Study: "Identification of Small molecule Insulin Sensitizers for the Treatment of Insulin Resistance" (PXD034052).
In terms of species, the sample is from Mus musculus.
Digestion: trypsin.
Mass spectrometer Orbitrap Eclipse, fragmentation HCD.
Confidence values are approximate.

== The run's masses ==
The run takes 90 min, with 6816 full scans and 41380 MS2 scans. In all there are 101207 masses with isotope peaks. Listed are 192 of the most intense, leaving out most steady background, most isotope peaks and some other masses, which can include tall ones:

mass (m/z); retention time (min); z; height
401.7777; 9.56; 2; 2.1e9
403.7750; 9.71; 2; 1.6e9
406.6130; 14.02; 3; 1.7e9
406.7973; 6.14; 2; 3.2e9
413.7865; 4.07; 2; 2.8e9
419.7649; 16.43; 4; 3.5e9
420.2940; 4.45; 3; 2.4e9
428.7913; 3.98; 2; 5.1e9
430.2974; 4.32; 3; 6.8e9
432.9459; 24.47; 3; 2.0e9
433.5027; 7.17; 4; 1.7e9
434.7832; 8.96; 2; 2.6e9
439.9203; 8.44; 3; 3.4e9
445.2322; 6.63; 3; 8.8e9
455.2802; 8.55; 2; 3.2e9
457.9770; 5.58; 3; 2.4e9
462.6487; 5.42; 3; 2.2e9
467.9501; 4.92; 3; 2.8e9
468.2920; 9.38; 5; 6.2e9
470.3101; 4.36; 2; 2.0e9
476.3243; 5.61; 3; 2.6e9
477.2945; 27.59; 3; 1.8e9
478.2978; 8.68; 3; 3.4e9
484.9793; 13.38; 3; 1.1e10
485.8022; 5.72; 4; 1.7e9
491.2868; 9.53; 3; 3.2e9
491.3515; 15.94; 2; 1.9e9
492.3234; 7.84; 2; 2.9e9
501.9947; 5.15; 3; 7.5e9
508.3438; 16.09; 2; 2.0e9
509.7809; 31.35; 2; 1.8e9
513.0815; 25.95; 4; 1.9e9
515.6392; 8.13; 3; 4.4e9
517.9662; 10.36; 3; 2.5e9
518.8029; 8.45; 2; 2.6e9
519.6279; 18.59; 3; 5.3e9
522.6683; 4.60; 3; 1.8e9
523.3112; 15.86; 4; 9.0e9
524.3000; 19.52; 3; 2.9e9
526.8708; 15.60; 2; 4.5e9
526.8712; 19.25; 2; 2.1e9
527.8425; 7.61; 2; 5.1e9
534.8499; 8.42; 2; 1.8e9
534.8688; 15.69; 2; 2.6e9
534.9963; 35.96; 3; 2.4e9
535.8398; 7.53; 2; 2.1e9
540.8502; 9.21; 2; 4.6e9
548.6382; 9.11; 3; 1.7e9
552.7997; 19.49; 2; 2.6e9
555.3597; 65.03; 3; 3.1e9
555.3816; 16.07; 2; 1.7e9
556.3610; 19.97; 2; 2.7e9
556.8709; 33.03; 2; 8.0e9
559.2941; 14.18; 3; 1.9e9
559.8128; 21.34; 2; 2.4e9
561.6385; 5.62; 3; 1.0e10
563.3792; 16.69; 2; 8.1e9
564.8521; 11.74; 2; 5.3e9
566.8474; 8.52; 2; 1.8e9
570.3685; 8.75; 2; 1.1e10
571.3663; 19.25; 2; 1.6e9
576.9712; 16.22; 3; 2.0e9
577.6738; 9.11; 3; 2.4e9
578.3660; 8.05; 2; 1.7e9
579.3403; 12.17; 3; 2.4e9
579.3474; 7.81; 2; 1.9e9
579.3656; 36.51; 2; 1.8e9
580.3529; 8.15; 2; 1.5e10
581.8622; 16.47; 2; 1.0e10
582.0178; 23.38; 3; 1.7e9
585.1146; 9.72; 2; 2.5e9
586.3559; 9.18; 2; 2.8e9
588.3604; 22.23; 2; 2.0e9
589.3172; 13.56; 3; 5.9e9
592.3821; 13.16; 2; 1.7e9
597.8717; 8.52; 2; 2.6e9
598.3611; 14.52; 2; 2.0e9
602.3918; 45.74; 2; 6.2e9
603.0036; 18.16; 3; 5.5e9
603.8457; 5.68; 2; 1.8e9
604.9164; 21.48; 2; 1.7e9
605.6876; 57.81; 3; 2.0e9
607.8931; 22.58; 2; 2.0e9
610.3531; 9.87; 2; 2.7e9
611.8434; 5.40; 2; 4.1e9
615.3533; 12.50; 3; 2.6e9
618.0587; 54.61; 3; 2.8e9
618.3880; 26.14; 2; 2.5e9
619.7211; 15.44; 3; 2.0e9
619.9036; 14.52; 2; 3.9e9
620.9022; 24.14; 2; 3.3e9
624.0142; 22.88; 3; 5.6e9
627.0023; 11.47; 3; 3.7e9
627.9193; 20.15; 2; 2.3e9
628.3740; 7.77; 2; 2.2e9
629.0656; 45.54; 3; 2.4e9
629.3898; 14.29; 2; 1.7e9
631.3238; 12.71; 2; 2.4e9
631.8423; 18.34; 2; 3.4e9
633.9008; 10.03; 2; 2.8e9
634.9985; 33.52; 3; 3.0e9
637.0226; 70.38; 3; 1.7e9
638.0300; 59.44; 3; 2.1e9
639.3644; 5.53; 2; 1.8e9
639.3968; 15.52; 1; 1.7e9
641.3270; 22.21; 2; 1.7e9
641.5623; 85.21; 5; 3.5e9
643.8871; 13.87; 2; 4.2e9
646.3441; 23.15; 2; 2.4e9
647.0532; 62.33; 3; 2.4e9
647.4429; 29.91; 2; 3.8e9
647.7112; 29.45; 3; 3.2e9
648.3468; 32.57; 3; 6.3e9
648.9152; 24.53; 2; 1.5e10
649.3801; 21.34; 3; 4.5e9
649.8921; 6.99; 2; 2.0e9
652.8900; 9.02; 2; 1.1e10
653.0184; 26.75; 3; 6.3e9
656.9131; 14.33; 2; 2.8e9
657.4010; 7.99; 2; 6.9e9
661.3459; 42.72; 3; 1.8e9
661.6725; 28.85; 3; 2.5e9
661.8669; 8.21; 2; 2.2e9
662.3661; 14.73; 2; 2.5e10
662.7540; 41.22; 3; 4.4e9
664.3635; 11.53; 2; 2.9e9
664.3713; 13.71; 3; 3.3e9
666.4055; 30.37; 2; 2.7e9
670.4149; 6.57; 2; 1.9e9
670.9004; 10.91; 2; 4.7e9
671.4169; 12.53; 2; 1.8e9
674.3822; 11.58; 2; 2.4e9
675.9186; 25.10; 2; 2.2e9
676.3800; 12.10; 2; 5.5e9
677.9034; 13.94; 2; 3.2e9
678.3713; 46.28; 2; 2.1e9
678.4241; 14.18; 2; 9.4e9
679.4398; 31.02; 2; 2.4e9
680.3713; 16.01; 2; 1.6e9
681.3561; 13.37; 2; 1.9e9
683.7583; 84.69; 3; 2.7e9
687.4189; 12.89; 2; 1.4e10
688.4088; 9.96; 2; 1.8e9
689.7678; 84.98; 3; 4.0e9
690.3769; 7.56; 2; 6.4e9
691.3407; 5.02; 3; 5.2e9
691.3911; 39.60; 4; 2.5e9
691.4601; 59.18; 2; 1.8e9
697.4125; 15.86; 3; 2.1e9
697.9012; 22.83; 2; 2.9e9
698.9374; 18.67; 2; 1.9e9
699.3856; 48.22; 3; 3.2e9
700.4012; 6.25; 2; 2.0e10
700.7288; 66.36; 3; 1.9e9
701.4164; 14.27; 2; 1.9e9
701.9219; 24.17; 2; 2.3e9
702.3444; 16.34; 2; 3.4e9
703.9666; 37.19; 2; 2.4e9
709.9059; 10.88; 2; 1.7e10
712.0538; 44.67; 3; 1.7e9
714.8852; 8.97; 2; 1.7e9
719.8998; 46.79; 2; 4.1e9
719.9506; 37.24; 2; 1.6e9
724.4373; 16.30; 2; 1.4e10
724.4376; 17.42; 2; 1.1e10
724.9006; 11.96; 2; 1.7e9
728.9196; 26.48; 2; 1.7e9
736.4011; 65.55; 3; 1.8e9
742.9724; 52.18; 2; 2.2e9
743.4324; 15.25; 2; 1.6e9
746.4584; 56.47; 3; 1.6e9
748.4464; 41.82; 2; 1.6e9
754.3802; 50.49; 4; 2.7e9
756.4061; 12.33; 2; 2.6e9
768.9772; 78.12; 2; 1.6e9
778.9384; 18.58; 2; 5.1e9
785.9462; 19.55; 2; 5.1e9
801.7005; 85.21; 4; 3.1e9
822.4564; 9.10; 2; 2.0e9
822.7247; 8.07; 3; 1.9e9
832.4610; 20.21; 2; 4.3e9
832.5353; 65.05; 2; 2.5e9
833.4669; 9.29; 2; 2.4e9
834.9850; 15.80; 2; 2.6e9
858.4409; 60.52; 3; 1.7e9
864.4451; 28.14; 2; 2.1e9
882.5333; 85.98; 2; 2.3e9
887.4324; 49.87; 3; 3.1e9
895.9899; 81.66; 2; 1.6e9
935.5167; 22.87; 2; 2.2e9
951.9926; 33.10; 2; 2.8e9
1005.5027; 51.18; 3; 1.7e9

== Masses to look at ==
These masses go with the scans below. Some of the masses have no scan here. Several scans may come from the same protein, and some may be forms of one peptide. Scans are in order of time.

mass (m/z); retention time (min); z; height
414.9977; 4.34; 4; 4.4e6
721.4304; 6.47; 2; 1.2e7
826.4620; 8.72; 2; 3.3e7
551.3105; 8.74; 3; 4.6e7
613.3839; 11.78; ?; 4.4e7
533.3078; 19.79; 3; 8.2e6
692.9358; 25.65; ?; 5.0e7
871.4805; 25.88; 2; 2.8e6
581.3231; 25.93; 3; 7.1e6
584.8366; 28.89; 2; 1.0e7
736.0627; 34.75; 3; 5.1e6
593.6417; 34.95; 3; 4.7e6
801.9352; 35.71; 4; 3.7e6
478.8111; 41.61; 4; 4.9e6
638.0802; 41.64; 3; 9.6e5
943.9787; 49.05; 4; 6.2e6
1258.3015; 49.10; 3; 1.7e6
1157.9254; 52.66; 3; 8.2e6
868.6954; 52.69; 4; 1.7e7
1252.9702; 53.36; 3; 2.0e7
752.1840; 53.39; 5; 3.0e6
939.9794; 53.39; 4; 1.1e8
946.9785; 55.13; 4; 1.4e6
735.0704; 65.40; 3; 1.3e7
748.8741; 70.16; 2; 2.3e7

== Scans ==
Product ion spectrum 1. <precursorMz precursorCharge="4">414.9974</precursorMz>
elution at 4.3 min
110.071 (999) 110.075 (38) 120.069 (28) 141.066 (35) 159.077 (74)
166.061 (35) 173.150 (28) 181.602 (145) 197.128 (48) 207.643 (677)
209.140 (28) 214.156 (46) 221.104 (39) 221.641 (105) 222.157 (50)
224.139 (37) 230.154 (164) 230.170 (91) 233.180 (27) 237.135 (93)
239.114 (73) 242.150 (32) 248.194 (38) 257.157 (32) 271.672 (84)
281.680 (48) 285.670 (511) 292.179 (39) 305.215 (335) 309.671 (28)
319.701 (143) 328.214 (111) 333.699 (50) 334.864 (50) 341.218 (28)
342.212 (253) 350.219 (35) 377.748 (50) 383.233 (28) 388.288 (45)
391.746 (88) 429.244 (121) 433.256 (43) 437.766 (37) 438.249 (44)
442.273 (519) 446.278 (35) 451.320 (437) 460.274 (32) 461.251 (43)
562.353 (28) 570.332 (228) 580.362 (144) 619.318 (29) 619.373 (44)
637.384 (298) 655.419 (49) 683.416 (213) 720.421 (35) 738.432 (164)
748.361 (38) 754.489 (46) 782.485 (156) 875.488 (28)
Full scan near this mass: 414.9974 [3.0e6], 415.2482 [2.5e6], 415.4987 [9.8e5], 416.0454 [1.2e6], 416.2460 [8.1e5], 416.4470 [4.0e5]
First choice: [TMTpro]-HQLVHTGEK[TMTpro]
Match probability: 0.90
Alternatives: [TMTpro]-HQIVHTGEK[TMTpro] 0.05
I/L variants: identical fragment masses.
From: Transcriptional repressor protein YY1 (Yy1, Q00899) (or a close relative)
Assignments under the best match: Imm-H (110.071); int TG-H2O (141.066); int TG (159.077); int VH-CO (209.140); int QL-CO (214.156); int HT-H2O (221.104); b1++ (221.641); int VH (237.135); int HT (239.114); int QL (242.150); y2-H2O++ (281.680); b2++ (285.670); tag ion (305.215); b3-NH3++ (333.699); int QLV (341.218); b3++ (342.212); int LVH (350.219); b4-NH3++ (383.233); b4++ (391.746); y5-H2O++ (429.244); y5++ (438.249); b1 (442.273); y1 (451.320); b5++ (460.274); y2-H2O (562.353); b2 (570.332); y2 (580.362); y3-H2O (619.373); y3 (637.384); a3 (655.419); b3 (683.416); y4-H2O (720.421); y4 (738.432); a4 (754.489); b4 (782.485); y5 (875.488)

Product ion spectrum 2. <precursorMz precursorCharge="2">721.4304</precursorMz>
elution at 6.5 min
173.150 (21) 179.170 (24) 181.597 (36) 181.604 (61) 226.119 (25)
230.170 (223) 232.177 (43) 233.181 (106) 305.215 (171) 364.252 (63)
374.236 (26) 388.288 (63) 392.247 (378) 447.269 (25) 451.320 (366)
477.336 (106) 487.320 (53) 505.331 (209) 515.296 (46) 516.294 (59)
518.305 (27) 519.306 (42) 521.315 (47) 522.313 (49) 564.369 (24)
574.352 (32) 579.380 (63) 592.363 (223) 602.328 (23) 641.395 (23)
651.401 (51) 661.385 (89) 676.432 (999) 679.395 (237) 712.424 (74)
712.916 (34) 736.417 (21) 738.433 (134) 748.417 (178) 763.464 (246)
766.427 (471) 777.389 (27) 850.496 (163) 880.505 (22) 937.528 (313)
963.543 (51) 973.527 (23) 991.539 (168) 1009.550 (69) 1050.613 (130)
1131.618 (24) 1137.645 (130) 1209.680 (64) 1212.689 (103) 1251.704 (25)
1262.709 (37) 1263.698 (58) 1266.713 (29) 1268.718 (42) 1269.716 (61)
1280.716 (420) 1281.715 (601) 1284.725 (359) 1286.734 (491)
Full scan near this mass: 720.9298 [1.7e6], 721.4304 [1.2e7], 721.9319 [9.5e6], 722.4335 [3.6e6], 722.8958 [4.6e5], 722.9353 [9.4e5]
First choice: [TMTpro]-SISSSPQK[TMTpro]
Match probability: 0.99
From: Ubiquitin-associated protein 2-like (Ubap2l, Q80X50)
Assignments: int PQ (226.119); tag ion (305.215); a1 (364.252); b1 (392.247); y1 (451.320); a2 (477.336); b2-H2O (487.320); b2 (505.331); a3 (564.369); b3-H2O (574.352); y2 (579.380); b3 (592.363); a4 (651.401); b4-H2O (661.385); y3 (676.432); b4 (679.395); p-H2O++ (712.424); p-NH3++ (712.916); a5 (738.433); b5-H2O (748.417); y4 (763.464); b5 (766.427); y5 (850.496); y6 (937.528); a7 (963.543); b7-H2O (973.527); b7 (991.539); y7 (1050.613)

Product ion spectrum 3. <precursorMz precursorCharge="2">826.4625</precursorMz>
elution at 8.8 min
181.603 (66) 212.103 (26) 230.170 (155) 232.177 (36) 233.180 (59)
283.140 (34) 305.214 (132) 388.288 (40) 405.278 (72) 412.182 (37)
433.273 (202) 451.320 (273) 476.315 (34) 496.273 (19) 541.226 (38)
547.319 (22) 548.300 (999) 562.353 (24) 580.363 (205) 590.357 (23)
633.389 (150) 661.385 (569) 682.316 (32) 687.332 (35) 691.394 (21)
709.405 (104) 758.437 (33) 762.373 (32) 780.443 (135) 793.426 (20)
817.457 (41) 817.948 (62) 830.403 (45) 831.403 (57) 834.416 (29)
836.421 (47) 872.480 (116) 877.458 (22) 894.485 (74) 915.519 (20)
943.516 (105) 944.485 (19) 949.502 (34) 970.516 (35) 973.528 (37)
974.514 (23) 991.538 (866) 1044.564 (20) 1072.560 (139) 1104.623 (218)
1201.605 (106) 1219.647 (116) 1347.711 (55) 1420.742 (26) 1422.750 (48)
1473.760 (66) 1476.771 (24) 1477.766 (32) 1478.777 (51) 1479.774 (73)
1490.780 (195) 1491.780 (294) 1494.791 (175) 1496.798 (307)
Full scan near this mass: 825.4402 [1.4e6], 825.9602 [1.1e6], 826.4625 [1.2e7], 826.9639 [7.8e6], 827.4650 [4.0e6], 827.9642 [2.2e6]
First choice: [TMTpro]-QDLPNAEEK[TMTpro]
Match probability: 0.99
From: Heat shock protein 105 kDa (Hsph1, Q61699)
Assignments: int PN (212.103); int PNA (283.140); tag ion (305.214); a1 (405.278); int PNAE (412.182); b1 (433.273); y1 (451.320); y6++ (496.273); int PNAEE (541.226); b2 (548.300); y2-H2O (562.353); y2 (580.363); a3 (633.389); b3 (661.385); y3-H2O (691.394); y3 (709.405); b4 (758.437); y4 (780.443); p-H2O++ (817.457); p-NH3++ (817.948); b5 (872.480); y5-NH3 (877.458); y5 (894.485); a6 (915.519); b6 (943.516); y6-H2O (973.528); y6-NH3 (974.514); y6 (991.538); a7 (1044.564); b7 (1072.560); y7 (1104.623); b8 (1201.605); y8 (1219.647)

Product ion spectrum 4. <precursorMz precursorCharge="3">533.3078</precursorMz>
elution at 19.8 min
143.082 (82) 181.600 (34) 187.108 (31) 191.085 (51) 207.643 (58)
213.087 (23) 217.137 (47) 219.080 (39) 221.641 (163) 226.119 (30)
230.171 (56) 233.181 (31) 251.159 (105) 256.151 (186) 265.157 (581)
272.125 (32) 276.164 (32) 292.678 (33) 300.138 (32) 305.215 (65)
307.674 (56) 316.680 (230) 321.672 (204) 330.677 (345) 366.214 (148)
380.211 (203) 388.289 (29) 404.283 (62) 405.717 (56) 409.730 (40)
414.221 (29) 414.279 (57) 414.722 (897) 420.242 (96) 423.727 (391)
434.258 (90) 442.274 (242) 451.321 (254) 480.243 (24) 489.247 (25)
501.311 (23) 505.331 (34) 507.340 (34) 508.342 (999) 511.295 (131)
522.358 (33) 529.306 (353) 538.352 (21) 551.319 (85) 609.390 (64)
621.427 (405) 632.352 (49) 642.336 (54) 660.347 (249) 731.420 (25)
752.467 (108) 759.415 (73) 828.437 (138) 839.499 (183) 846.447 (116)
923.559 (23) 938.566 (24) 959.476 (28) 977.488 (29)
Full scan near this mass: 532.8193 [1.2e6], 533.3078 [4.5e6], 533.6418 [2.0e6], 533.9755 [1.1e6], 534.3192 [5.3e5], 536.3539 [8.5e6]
First choice: [TMTpro]-HSMVSMLGK[TMTpro]
Match probability: 0.99
From: Ubiquitin-associated protein 2-like (Ubap2l, Q80X50)
Assignments: int VS (187.108); int SM-CO (191.085); int SM (219.080); b1++ (221.641); b2-H2O++ (256.151); b2++ (265.157); tag ion (305.215); b3-H2O++ (321.672); b3++ (330.677); b4++ (380.211); a1 (414.279); b5-H2O++ (414.722); b5++ (423.727); b1 (442.274); y1 (451.321); b6-H2O++ (480.243); b6++ (489.247); a2 (501.311); y2 (508.342); b2-H2O (511.295); b2 (529.306); y3 (621.427); a3 (632.352); b3-H2O (642.336); b3 (660.347); a4 (731.420); y4 (752.467); b4 (759.415); b5-H2O (828.437); y5 (839.499); b5 (846.447); y6 (938.566); b6-H2O (959.476); b6 (977.488)

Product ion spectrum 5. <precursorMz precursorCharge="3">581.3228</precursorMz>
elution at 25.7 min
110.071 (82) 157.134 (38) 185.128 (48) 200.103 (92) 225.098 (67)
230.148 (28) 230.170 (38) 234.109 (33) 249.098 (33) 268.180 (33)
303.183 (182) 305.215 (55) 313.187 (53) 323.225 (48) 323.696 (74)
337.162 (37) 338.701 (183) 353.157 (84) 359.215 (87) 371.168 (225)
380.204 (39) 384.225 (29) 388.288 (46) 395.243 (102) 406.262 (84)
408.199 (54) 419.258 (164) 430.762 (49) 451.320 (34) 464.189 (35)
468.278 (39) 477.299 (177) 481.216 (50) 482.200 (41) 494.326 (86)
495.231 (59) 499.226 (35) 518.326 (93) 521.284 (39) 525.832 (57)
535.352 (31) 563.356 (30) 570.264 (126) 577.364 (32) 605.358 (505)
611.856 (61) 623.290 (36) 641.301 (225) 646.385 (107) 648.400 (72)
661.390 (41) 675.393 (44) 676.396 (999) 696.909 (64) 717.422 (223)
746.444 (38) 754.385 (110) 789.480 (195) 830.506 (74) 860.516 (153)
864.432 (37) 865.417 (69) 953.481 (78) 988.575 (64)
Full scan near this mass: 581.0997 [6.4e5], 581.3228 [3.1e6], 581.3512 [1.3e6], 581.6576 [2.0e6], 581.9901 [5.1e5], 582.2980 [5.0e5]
First choice: [TMTpro]-TAQALAQLAAQHSQ
Match probability: 0.99
From: Ubiquitin-associated protein 2-like (Ubap2l, Q80X50)
Assignments: Imm-H (110.071); int AL-CO (157.134); int AL (185.128); int AQ (200.103); int HS (225.098); y2 (234.109); tag ion (305.215); int QAL (313.187); int AQH (337.162); y3-H2O (353.157); y3 (371.168); int AQAL (384.225); b1 (406.262); int AAQH (408.199); b2 (477.299); y4-H2O (481.216); y4-NH3 (482.200); y4 (499.226); y5 (570.264); a3 (577.364); b3 (605.358); y6-H2O (623.290); y6 (641.301); a4 (648.400); b4 (676.396); y7 (754.385); b5 (789.480); b6 (860.516); y8-H2O (864.432); y8-NH3 (865.417); y9 (953.481); b7 (988.575)

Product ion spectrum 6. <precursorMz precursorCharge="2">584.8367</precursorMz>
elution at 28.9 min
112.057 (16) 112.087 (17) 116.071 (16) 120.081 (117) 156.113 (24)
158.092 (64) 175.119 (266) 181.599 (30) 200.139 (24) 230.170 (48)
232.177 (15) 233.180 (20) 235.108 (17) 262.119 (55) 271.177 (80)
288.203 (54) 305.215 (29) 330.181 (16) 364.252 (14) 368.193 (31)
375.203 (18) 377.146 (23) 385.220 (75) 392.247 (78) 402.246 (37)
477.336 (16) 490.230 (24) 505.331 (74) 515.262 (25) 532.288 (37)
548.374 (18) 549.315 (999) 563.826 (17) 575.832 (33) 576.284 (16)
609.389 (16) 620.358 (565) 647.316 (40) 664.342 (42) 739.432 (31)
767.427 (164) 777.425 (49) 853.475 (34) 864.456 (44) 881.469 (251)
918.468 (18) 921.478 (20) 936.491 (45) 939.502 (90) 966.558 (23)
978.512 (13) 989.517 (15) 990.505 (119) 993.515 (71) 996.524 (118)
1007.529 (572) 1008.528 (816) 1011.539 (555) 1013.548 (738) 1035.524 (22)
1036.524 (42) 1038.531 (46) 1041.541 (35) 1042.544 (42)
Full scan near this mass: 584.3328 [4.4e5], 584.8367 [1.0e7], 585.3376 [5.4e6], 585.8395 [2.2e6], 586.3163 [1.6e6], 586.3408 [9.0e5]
First choice: [TMTpro]-SLDFNLR
Match probability: 0.99
From: Transcriptional repressor protein YY1 (Yy1, Q00899) (or a close relative)
Assignments: Imm-R-NH3 (112.087); Imm-F (120.081); y1-NH3 (158.092); y1 (175.119); int FN (262.119); y2-NH3 (271.177); y2 (288.203); tag ion (305.215); a1 (364.252); int FNL (375.203); int DFN (377.146); y3-NH3 (385.220); b1 (392.247); y3 (402.246); a2 (477.336); int LDFN (490.230); b2 (505.331); y4-NH3 (532.288); y4 (549.315); p-H2O++ (575.832); b3 (620.358); y5-NH3 (647.316); y5 (664.342); a4 (739.432); b4 (767.427); y6 (777.425); a5 (853.475); b5 (881.469)

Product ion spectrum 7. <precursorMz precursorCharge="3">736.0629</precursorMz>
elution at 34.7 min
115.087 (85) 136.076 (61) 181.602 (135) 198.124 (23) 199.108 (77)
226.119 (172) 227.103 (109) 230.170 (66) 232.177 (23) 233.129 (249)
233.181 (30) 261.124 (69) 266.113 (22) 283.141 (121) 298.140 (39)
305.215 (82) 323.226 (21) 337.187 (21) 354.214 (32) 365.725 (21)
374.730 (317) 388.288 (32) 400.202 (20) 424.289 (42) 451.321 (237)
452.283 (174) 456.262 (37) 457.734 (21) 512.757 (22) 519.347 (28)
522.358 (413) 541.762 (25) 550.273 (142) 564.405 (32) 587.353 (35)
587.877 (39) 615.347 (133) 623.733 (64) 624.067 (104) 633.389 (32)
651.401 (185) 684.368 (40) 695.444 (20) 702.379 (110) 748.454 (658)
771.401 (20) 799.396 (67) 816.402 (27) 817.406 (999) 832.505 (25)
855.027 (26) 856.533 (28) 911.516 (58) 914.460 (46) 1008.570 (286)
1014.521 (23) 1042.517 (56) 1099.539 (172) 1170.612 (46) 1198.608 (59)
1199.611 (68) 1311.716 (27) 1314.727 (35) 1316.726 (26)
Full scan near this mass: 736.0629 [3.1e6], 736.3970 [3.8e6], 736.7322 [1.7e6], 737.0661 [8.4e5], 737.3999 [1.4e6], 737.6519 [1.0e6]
First choice: [TMTpro]-FYSDPQGVPYPEAK[TMTpro]
Match probability: 0.99
From: Heat shock protein 105 kDa (Hsph1, Q61699)
Assignments: Imm-Y (136.076); int PQ-CO (198.124); int PE-CO (199.108); int PQ (226.119); int PE (227.103); int PY-CO (233.129); int PY (261.124); int PQG (283.141); int PEA (298.140); tag ion (305.215); y4-H2O++ (365.725); y4++ (374.730); a1 (424.289); y1 (451.321); b1 (452.283); y5++ (456.262); y2 (522.358); a2 (587.353); b2 (615.347); y3-H2O (633.389); y3 (651.401); b3-H2O (684.368); b3 (702.379); y4 (748.454); b4-H2O (799.396); b4 (817.406); y5 (911.516); b5 (914.460); y6 (1008.570); a6 (1014.521); b6 (1042.517); b7 (1099.539); a8 (1170.612); b8 (1198.608); b8 13C (1199.611)

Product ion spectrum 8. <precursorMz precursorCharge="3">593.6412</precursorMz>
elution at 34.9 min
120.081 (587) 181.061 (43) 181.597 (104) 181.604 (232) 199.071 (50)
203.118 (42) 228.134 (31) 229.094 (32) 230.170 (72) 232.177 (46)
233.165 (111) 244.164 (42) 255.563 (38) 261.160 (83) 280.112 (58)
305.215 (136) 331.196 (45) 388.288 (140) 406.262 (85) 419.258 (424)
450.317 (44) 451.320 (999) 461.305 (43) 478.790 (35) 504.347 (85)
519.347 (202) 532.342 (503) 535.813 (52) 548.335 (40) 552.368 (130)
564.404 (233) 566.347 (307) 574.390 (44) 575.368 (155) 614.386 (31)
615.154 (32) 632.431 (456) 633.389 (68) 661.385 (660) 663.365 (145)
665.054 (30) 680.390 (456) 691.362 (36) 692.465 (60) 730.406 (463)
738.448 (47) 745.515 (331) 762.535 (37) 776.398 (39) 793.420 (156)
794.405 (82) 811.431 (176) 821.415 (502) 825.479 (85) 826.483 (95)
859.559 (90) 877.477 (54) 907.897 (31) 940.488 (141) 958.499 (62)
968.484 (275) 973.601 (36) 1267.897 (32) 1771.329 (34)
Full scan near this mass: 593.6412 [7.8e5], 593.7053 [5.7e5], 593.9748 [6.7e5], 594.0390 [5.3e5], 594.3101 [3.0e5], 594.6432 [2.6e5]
First choice: [TMTpro]-NIEC[Carbamidomethyl]FMNDK[TMTpro]
Match probability: 0.99
From: Heat shock protein 105 kDa (Hsph1, Q61699)
Assignments: Imm-F (120.081); tag ion (305.215); b1 (419.258); y1 (451.320); a2 (504.347); b2 (532.342); y2-H2O (548.335); y2 (566.347); a3 (633.389); b3 (661.385); y3-NH3 (663.365); y3 (680.390); y4-H2O (793.420); y4-NH3 (794.405); y4 (811.431); b4 (821.415); y5-H2O (940.488); y5 (958.499); b5 (968.484)

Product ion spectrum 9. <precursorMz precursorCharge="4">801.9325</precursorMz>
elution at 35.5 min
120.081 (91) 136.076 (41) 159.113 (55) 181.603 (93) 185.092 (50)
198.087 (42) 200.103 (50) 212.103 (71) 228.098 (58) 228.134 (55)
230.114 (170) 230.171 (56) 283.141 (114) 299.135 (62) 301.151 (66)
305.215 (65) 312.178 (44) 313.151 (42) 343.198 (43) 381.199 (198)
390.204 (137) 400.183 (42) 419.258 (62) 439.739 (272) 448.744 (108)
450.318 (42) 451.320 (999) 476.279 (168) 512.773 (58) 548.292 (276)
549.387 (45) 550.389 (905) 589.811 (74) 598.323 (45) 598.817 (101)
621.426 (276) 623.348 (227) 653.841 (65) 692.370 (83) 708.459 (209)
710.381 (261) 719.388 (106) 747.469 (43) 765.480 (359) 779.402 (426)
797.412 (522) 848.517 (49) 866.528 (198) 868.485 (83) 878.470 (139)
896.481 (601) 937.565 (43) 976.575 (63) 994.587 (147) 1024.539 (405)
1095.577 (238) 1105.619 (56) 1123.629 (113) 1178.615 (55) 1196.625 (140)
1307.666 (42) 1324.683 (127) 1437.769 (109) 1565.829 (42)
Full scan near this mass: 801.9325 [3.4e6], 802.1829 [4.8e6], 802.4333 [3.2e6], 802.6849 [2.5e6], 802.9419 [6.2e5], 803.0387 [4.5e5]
First choice: [TMTpro]-NGFSSVQATQLQTTQSVEGATGSAVK[TMTpro]
Match probability: 0.98
From: Ubiquitin-associated protein 2-like (Ubap2l, Q80X50)
Assignments: Imm-F (120.081); int QA (200.103); int TQ-H2O (212.103); int VQ (228.134); int TQ (230.114); int QAT-H2O (283.141); int QAT (301.151); tag ion (305.215); int TQL (343.198); b1 (419.258); y1 (451.320); b2 (476.279); y2 (550.389); y3 (621.426); b3 (623.348); b4-H2O (692.370); y4 (708.459); b4 (710.381); y5-H2O (747.469); y5 (765.480); b5-H2O (779.402); b5 (797.412); y6-H2O (848.517); y6 (866.528); a6 (868.485); b6-H2O (878.470); b6 (896.481); y7 (937.565); y8-H2O (976.575); y8 (994.587); b7 (1024.539); b8 (1095.577); y9-H2O (1105.619); y9 (1123.629); b9-H2O (1178.615); b9 (1196.625); b10-NH3 (1307.666); b10 (1324.683); b11 (1437.769); b12 (1565.829)

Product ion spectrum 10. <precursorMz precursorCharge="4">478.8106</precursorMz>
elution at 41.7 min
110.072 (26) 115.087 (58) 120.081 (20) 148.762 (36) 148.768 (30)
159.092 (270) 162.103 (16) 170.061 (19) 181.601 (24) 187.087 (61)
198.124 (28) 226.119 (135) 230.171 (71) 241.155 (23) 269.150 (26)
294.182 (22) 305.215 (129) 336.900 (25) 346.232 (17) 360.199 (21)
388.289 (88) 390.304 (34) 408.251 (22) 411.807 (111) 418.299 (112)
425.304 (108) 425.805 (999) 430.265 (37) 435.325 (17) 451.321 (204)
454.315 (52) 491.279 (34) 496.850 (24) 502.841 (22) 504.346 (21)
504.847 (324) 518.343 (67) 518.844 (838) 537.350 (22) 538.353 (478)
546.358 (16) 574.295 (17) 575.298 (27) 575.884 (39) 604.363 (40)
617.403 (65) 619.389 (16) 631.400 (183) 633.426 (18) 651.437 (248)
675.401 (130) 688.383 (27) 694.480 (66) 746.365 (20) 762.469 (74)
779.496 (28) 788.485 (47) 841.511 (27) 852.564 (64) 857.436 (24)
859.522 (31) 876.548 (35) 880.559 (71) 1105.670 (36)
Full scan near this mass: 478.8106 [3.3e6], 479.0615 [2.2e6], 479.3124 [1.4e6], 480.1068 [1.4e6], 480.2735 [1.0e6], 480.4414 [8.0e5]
First choice: [TMTpro]-LK[TMTpro]WPQLSK[TMTpro]
Match probability: 0.99
From: Retinoid-inducible serine carboxypeptidase (Scpep1, Q920A5)
Assignments: Imm-W (159.092); int PQ-CO (198.124); int PQ (226.119); tag ion (305.215); a1 (390.304); b1 (418.299); b2++ (425.805); y5-NH3++ (430.265); y1 (451.321); b3++ (518.844); y2 (538.353); int K[TMTpro]W (619.389); b5++ (631.400); y3-H2O (633.426); y3 (651.437); y4-NH3 (762.469); y4 (779.496); y5-NH3 (859.522); y5 (876.548)

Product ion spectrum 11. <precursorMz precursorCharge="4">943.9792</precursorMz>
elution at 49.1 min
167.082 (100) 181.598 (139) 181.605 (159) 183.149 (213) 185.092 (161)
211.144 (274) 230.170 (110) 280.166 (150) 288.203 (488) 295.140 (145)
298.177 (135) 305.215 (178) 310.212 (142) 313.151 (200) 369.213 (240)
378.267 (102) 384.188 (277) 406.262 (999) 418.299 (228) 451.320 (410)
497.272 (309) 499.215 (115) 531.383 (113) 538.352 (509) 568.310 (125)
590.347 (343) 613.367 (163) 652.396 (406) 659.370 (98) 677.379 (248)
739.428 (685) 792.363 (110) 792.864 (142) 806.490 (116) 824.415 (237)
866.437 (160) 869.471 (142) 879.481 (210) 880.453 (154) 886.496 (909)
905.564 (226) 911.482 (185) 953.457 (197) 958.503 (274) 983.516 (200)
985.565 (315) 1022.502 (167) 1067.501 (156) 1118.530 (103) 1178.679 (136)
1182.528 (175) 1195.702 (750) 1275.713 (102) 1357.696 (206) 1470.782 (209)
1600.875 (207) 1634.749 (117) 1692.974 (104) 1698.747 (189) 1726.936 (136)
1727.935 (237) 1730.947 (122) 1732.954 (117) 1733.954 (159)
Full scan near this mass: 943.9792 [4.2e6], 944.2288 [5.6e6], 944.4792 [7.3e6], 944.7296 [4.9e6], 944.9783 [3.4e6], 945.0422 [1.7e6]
First choice: [TMTpro]-TPSSM[Oxidation]ENDSSNLDPSQAPSLAQPLVFSNSK[TMTpro]
Match probability: 0.99
From: Ubiquitin-associated protein 2-like (Ubap2l, Q80X50)
Assignments: int PS-H2O (167.082); int PL-CO (183.149); int PS (185.092); int PL (211.144); int PSL-H2O (280.166); int PSQ-H2O (295.140); int PSL (298.177); tag ion (305.215); int PLV (310.212); int PSQ (313.151); int APSL (369.213); a1 (378.267); int PSQA (384.188); b1 (406.262); y1 (451.320); int PSLAQ (497.272); y2 (538.352); b3 (590.347); y3 (652.396); b4-H2O (659.370); b4 (677.379); y4 (739.428); b5 (824.415); y5-NH3 (869.471); y5 (886.496); b6 (953.457); y6 (985.565); b7 (1067.501); b8-CH4SO (1118.530); y8-NH3 (1178.679); b8 (1182.528); y8 (1195.702); b13-CH4SO (1634.749); b13 (1698.747)

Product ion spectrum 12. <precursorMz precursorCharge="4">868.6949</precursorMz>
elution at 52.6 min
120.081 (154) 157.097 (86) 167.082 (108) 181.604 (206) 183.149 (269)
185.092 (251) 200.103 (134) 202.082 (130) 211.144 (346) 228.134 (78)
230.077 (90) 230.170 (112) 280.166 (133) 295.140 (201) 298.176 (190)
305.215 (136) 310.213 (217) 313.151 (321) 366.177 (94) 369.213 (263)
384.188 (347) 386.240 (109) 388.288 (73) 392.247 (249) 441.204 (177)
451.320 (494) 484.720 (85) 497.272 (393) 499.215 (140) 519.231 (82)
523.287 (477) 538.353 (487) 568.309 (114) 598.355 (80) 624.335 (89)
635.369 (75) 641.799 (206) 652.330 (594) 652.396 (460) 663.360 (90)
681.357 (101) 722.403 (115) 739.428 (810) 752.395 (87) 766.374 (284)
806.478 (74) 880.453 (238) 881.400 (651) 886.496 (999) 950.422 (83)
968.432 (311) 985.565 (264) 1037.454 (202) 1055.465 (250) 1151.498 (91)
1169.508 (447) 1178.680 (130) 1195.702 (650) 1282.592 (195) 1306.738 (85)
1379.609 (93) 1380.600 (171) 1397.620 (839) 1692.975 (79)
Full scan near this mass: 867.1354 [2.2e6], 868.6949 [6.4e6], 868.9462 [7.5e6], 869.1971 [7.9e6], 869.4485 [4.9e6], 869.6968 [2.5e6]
Compared with scan 11, the neutral mass is about 301.14 Da lighter. The peaks in common include that scan's y1, y2, y3, y4, y5, y6 and y8. Moved by the same mass: that scan's b5 to 523.287 (b2 here), b6 to 652.330 (b3 here), b7 to 766.374 (b4 here), b8 to 881.400 (b5 here), b13 to 1397.620 (b10 here).
First choice: [TMTpro]-SMENDSSNLDPSQAPSLAQPLVFSNSK[TMTpro]
Match probability: 0.99
From: Ubiquitin-associated protein 2-like (Ubap2l, Q80X50)
Assignments: Imm-F (120.081); int PS-CO (157.097); int PS-H2O (167.082); int PL-CO (183.149); int PS (185.092); int QA (200.103); int SN (202.082); int PL (211.144); int NL (228.134); int ND (230.077); int PSL-H2O (280.166); int PSQ-H2O (295.140); int PSL (298.176); tag ion (305.215); int PLV (310.213); int PSQ (313.151); int APSL (369.213); int PSQA (384.188); b1 (392.247); y1 (451.320); int PSLAQ (497.272); b2 (523.287); y2 (538.353); y8++ (598.355); a3 (624.335); y3-NH3 (635.369); b3 (652.330); y3 (652.396); y4-NH3 (722.403); y4 (739.428); b4 (766.374); b5 (881.400); y5 (886.496); b6-H2O (950.422); b6 (968.432); y6 (985.565); b7-H2O (1037.454); b7 (1055.465); b8-H2O (1151.498); b8 (1169.508); y8-NH3 (1178.680); y8 (1195.702); b9 (1282.592); y9-NH3 (1306.738); b10-H2O (1379.609); b10-NH3 (1380.600); b10 (1397.620)

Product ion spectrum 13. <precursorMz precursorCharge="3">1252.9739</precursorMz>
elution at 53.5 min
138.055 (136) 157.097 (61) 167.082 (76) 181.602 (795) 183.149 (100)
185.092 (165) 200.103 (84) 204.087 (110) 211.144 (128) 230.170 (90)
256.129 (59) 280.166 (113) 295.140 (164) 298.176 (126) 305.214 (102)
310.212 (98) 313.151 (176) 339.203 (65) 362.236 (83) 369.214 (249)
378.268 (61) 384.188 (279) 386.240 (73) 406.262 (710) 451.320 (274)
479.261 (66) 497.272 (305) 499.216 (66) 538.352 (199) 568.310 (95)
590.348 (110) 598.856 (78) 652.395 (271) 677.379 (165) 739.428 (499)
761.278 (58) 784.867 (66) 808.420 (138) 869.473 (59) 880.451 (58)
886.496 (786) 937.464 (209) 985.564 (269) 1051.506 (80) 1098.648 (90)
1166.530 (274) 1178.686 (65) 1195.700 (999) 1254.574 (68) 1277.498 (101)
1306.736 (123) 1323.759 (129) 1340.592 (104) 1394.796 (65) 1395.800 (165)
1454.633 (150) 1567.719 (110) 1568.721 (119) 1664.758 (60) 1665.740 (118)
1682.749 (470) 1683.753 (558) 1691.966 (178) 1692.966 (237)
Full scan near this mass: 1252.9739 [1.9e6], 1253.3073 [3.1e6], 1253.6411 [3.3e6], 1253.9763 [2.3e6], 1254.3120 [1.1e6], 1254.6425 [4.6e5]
Against scan 11, this peptide measures about 15.99 Da lighter. The peaks in common include that scan's b4, y1, y2, y3, y4, y5, y6 and y8. Moved by the same mass: that scan's b5 to 808.420, b6 to 937.464, b7 to 1051.506, b8 to 1166.530, b13 to 1682.749.
First choice: [TMTpro]-TPSSMENDSSNLDPSQAPSLAQPLVFSNSK[TMTpro]
Match probability: 0.99
From: Ubiquitin-associated protein 2-like (Ubap2l, Q80X50)
Assignments: int PS-CO (157.097); int PS-H2O (167.082); int PL-CO (183.149); int PS (185.092); int QA (200.103); int PL (211.144); int APS (256.129); int PSL-H2O (280.166); int PSQ-H2O (295.140); int PSL (298.176); tag ion (305.214); int PLV (310.212); int PSQ (313.151); int QPL (339.203); int APSL (369.214); a1 (378.268); int PSQA (384.188); b1 (406.262); y1 (451.320); int PSLAQ (497.272); y2 (538.352); b3 (590.348); y3 (652.395); b4 (677.379); y4 (739.428); b5 (808.420); y5-NH3 (869.473); y5 (886.496); b6 (937.464); y6 (985.564); b7 (1051.506); y7 (1098.648); b8 (1166.530); y8 (1195.700); y9-NH3 (1306.736); y9 (1323.759); b10 (1340.592); y10 (1394.796); b11 (1454.633); b12 (1567.719); b12 13C (1568.721); b13 (1682.749); b13 13C (1683.753); y13 (1691.966); y13 13C (1692.966)

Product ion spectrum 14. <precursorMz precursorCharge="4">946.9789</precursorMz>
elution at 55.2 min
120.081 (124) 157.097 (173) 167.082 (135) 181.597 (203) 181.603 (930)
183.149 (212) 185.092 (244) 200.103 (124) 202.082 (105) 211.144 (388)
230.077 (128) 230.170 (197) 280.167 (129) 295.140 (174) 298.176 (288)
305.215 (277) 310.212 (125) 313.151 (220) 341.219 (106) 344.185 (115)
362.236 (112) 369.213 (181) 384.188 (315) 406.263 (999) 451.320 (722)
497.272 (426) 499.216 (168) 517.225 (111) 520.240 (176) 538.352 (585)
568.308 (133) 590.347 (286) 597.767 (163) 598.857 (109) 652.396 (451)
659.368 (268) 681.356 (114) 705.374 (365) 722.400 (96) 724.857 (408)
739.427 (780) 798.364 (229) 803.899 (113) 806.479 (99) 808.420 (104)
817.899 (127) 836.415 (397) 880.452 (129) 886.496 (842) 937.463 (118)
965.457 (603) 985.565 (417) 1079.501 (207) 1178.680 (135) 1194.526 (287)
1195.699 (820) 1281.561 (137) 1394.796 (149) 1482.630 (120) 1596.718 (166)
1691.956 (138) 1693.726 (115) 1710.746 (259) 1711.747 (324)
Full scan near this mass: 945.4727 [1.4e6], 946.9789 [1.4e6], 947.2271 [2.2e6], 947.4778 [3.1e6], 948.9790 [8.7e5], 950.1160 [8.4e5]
Against scan 13, this peptide measures about 27.99 Da heavier. The peaks in common include scan 13's y2, y3, y4, y5, y6, y8, y10 and y13. Shifted by that mass: that scan's b4 to 705.374, b5 to 836.415, b6 to 965.457, b7 to 1079.501, b8 to 1194.526.
First choice: [TMTpro]-TPSS[Formyl]MENDSSNLDPSQAPSLAQPLVFSNSK[TMTpro]
Match probability: 0.80
Alternatives: [TMTpro]-TPS[Formyl]SMENDSSNLDPSQAPSLAQPLVFSNSK[TMTpro] 0.05
The peaks do not settle the modification site.
From: Ubiquitin-associated protein 2-like (Ubap2l, Q80X50)
Assignments under the best match: Imm-F (120.081); int PS-CO (157.097); int PS-H2O (167.082); int PL-CO (183.149); int PS (185.092); int QA (200.103); int SN (202.082); int PL (211.144); int ND (230.077); int PSL-H2O (280.167); int PSQ-H2O (295.140); int PSL (298.176); tag ion (305.215); int PLV (310.212); int PSQ (313.151); int APSL (369.213); int PSQA (384.188); b1 (406.263); y1 (451.320); int PSLAQ (497.272); y2 (538.352); b3 (590.347); y3 (652.396); b4 (705.374); y4-NH3 (722.400); y4 (739.427); a5 (808.420); b5 (836.415); y5 (886.496); a6 (937.463); b6 (965.457); y6 (985.565); b7 (1079.501); y8-NH3 (1178.680); b8 (1194.526); y8 (1195.699); b9 (1281.561); y10 (1394.796); b11 (1482.630); y13 (1691.956); b13-NH3 (1693.726); b13 (1710.746); b13 13C (1711.747)

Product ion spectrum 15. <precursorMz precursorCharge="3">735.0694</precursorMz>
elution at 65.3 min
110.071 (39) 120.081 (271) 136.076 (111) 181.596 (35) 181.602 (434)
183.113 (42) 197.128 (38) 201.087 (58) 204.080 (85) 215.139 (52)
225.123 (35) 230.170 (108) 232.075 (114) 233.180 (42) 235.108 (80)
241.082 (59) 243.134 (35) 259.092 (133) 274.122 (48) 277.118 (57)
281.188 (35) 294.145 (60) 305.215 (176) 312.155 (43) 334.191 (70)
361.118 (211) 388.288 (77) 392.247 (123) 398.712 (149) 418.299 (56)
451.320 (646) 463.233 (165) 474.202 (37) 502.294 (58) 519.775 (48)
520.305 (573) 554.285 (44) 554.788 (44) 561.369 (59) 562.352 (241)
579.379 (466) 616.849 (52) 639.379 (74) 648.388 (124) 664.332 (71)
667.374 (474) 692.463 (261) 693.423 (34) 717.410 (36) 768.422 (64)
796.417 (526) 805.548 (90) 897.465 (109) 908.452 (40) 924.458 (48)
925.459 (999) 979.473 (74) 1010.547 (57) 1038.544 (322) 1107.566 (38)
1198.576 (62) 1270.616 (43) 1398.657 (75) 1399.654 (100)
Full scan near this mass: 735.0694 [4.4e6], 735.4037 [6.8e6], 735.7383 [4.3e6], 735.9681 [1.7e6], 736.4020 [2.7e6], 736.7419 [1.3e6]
First choice: [TMTpro]-SQFEELC[Carbamidomethyl]AELLQK[TMTpro]
Match probability: 0.99
From: Heat shock protein 105 kDa (Hsph1, Q61699)
Assignments: Imm-F (120.081); int AE (201.087); int C[Carbamidomethyl]A-CO (204.080); int EL-CO (215.139); int EL-H2O (225.123); int C[Carbamidomethyl]A (232.075); int EE-H2O (241.082); int EL (243.134); int EE (259.092); int LC[Carbamidomethyl] (274.122); int FE (277.118); tag ion (305.215); int C[Carbamidomethyl]AE (361.118); b1 (392.247); y1 (451.320); int ELC[Carbamidomethyl]A (474.202); b2-H2O (502.294); b2 (520.305); y2-H2O (561.369); y2-NH3 (562.352); y2 (579.379); a3 (639.379); b3 (667.374); y3 (692.463); a4 (768.422); b4 (796.417); y4 (805.548); a5 (897.465); b5 (925.459); a6 (1010.547); b6 (1038.544); b7 (1198.576); b9 (1398.657); b9 13C (1399.654)

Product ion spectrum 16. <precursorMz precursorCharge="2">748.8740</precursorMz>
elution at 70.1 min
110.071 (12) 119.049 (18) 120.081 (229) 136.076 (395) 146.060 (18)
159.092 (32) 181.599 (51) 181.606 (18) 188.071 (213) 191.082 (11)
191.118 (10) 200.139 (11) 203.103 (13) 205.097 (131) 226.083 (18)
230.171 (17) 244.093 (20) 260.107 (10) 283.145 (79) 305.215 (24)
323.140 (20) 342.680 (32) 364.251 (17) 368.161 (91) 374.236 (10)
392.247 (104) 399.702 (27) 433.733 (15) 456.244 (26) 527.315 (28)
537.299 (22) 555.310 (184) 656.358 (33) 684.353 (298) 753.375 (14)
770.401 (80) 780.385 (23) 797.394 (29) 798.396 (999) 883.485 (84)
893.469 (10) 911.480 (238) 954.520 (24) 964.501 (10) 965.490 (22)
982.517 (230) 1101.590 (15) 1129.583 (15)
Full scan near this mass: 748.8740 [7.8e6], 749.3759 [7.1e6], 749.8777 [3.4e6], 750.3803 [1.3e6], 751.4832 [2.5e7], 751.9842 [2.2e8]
First choice: [TMTpro]-SYENLAFYW
Match probability: 0.99
From: Retinoid-inducible serine carboxypeptidase (Scpep1, Q920A5)
Assignments: Imm-F (120.081); Imm-Y (136.076); Imm-W (159.092); y1 (205.097); int EN-H2O (226.083); int EN (244.093); tag ion (305.215); a1 (364.251); y2 (368.161); b1 (392.247); a2 (527.315); b2-H2O (537.299); b2 (555.310); a3 (656.358); b3 (684.353); a4 (770.401); b4-H2O (780.385); b4 (798.396); a5 (883.485); b5-H2O (893.469); b5 (911.480); a6 (954.520); b6-H2O (964.501); b6-NH3 (965.490); b6 (982.517); a7 (1101.590); b7 (1129.583)

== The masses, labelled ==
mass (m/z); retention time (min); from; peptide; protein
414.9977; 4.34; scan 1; [TMTpro]-HQLVHTGEK[TMTpro]; Yy1 (or a close relative)
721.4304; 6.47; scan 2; [TMTpro]-SISSSPQK[TMTpro]; Ubap2l
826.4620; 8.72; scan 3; [TMTpro]-QDLPNAEEK[TMTpro]; Hsph1
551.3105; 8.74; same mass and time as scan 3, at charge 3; [TMTpro]-QDLPNAEEK[TMTpro]; Hsph1
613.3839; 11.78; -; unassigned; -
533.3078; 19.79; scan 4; [TMTpro]-HSMVSMLGK[TMTpro]; Ubap2l
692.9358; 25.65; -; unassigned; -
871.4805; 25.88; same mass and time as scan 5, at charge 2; [TMTpro]-TAQALAQLAAQHSQ; Ubap2l
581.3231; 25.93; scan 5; [TMTpro]-TAQALAQLAAQHSQ; Ubap2l
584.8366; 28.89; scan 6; [TMTpro]-SLDFNLR; Yy1 (or a close relative)
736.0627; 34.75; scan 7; [TMTpro]-FYSDPQGVPYPEAK[TMTpro]; Hsph1
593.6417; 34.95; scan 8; [TMTpro]-NIEC[Carbamidomethyl]FMNDK[TMTpro]; Hsph1
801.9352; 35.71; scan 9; [TMTpro]-NGFSSVQATQLQTTQSVEGATGSAVK[TMTpro]; Ubap2l
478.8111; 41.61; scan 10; [TMTpro]-LK[TMTpro]WPQLSK[TMTpro]; Scpep1
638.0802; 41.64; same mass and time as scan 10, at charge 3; [TMTpro]-LK[TMTpro]WPQLSK[TMTpro]; Scpep1
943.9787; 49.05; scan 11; [TMTpro]-TPSSM[Oxidation]ENDSSNLDPSQAPSLAQPLVFSNSK[TMTpro]; Ubap2l
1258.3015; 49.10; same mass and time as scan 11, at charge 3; [TMTpro]-TPSSM[Oxidation]ENDSSNLDPSQAPSLAQPLVFSNSK[TMTpro]; Ubap2l
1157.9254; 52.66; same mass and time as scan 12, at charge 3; [TMTpro]-SMENDSSNLDPSQAPSLAQPLVFSNSK[TMTpro]; Ubap2l
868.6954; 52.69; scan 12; [TMTpro]-SMENDSSNLDPSQAPSLAQPLVFSNSK[TMTpro]; Ubap2l
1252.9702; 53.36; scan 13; [TMTpro]-TPSSMENDSSNLDPSQAPSLAQPLVFSNSK[TMTpro]; Ubap2l
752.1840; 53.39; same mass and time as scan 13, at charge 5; [TMTpro]-TPSSMENDSSNLDPSQAPSLAQPLVFSNSK[TMTpro]; Ubap2l
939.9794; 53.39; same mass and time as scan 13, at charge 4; [TMTpro]-TPSSMENDSSNLDPSQAPSLAQPLVFSNSK[TMTpro]; Ubap2l
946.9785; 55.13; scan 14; [TMTpro]-TPSS[Formyl]MENDSSNLDPSQAPSLAQPLVFSNSK[TMTpro] (site uncertain); Ubap2l
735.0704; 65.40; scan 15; [TMTpro]-SQFEELC[Carbamidomethyl]AELLQK[TMTpro]; Hsph1
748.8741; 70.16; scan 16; [TMTpro]-SYENLAFYW; Scpep1

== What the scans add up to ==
- Scans 1 and 6: 2 peptides of Transcriptional repressor protein YY1 (Yy1, Q00899). These scans cover residues 343-351 and 365-371 of its 414 residues. Each could also come from a close relative.
- Scans 2, 4, 5, 9, 11, 12, 13 and 14: 6 peptides of Ubiquitin-associated protein 2-like (Ubap2l, Q80X50). These scans cover residues 311-340, 356-364, 388-401, 625-632 and 639-664 of its 1107 residues.
- Scans 3, 7, 8 and 15: 4 peptides of Heat shock protein 105 kDa (Hsph1, Q61699). These scans cover residues 186-194, 287-295, 304-316 and 445-458 of its 858 residues.
- Scans 10 and 16: 2 peptides of Retinoid-inducible serine carboxypeptidase (Scpep1, Q920A5). These scans cover residues 386-393 and 417-425 of its 452 residues.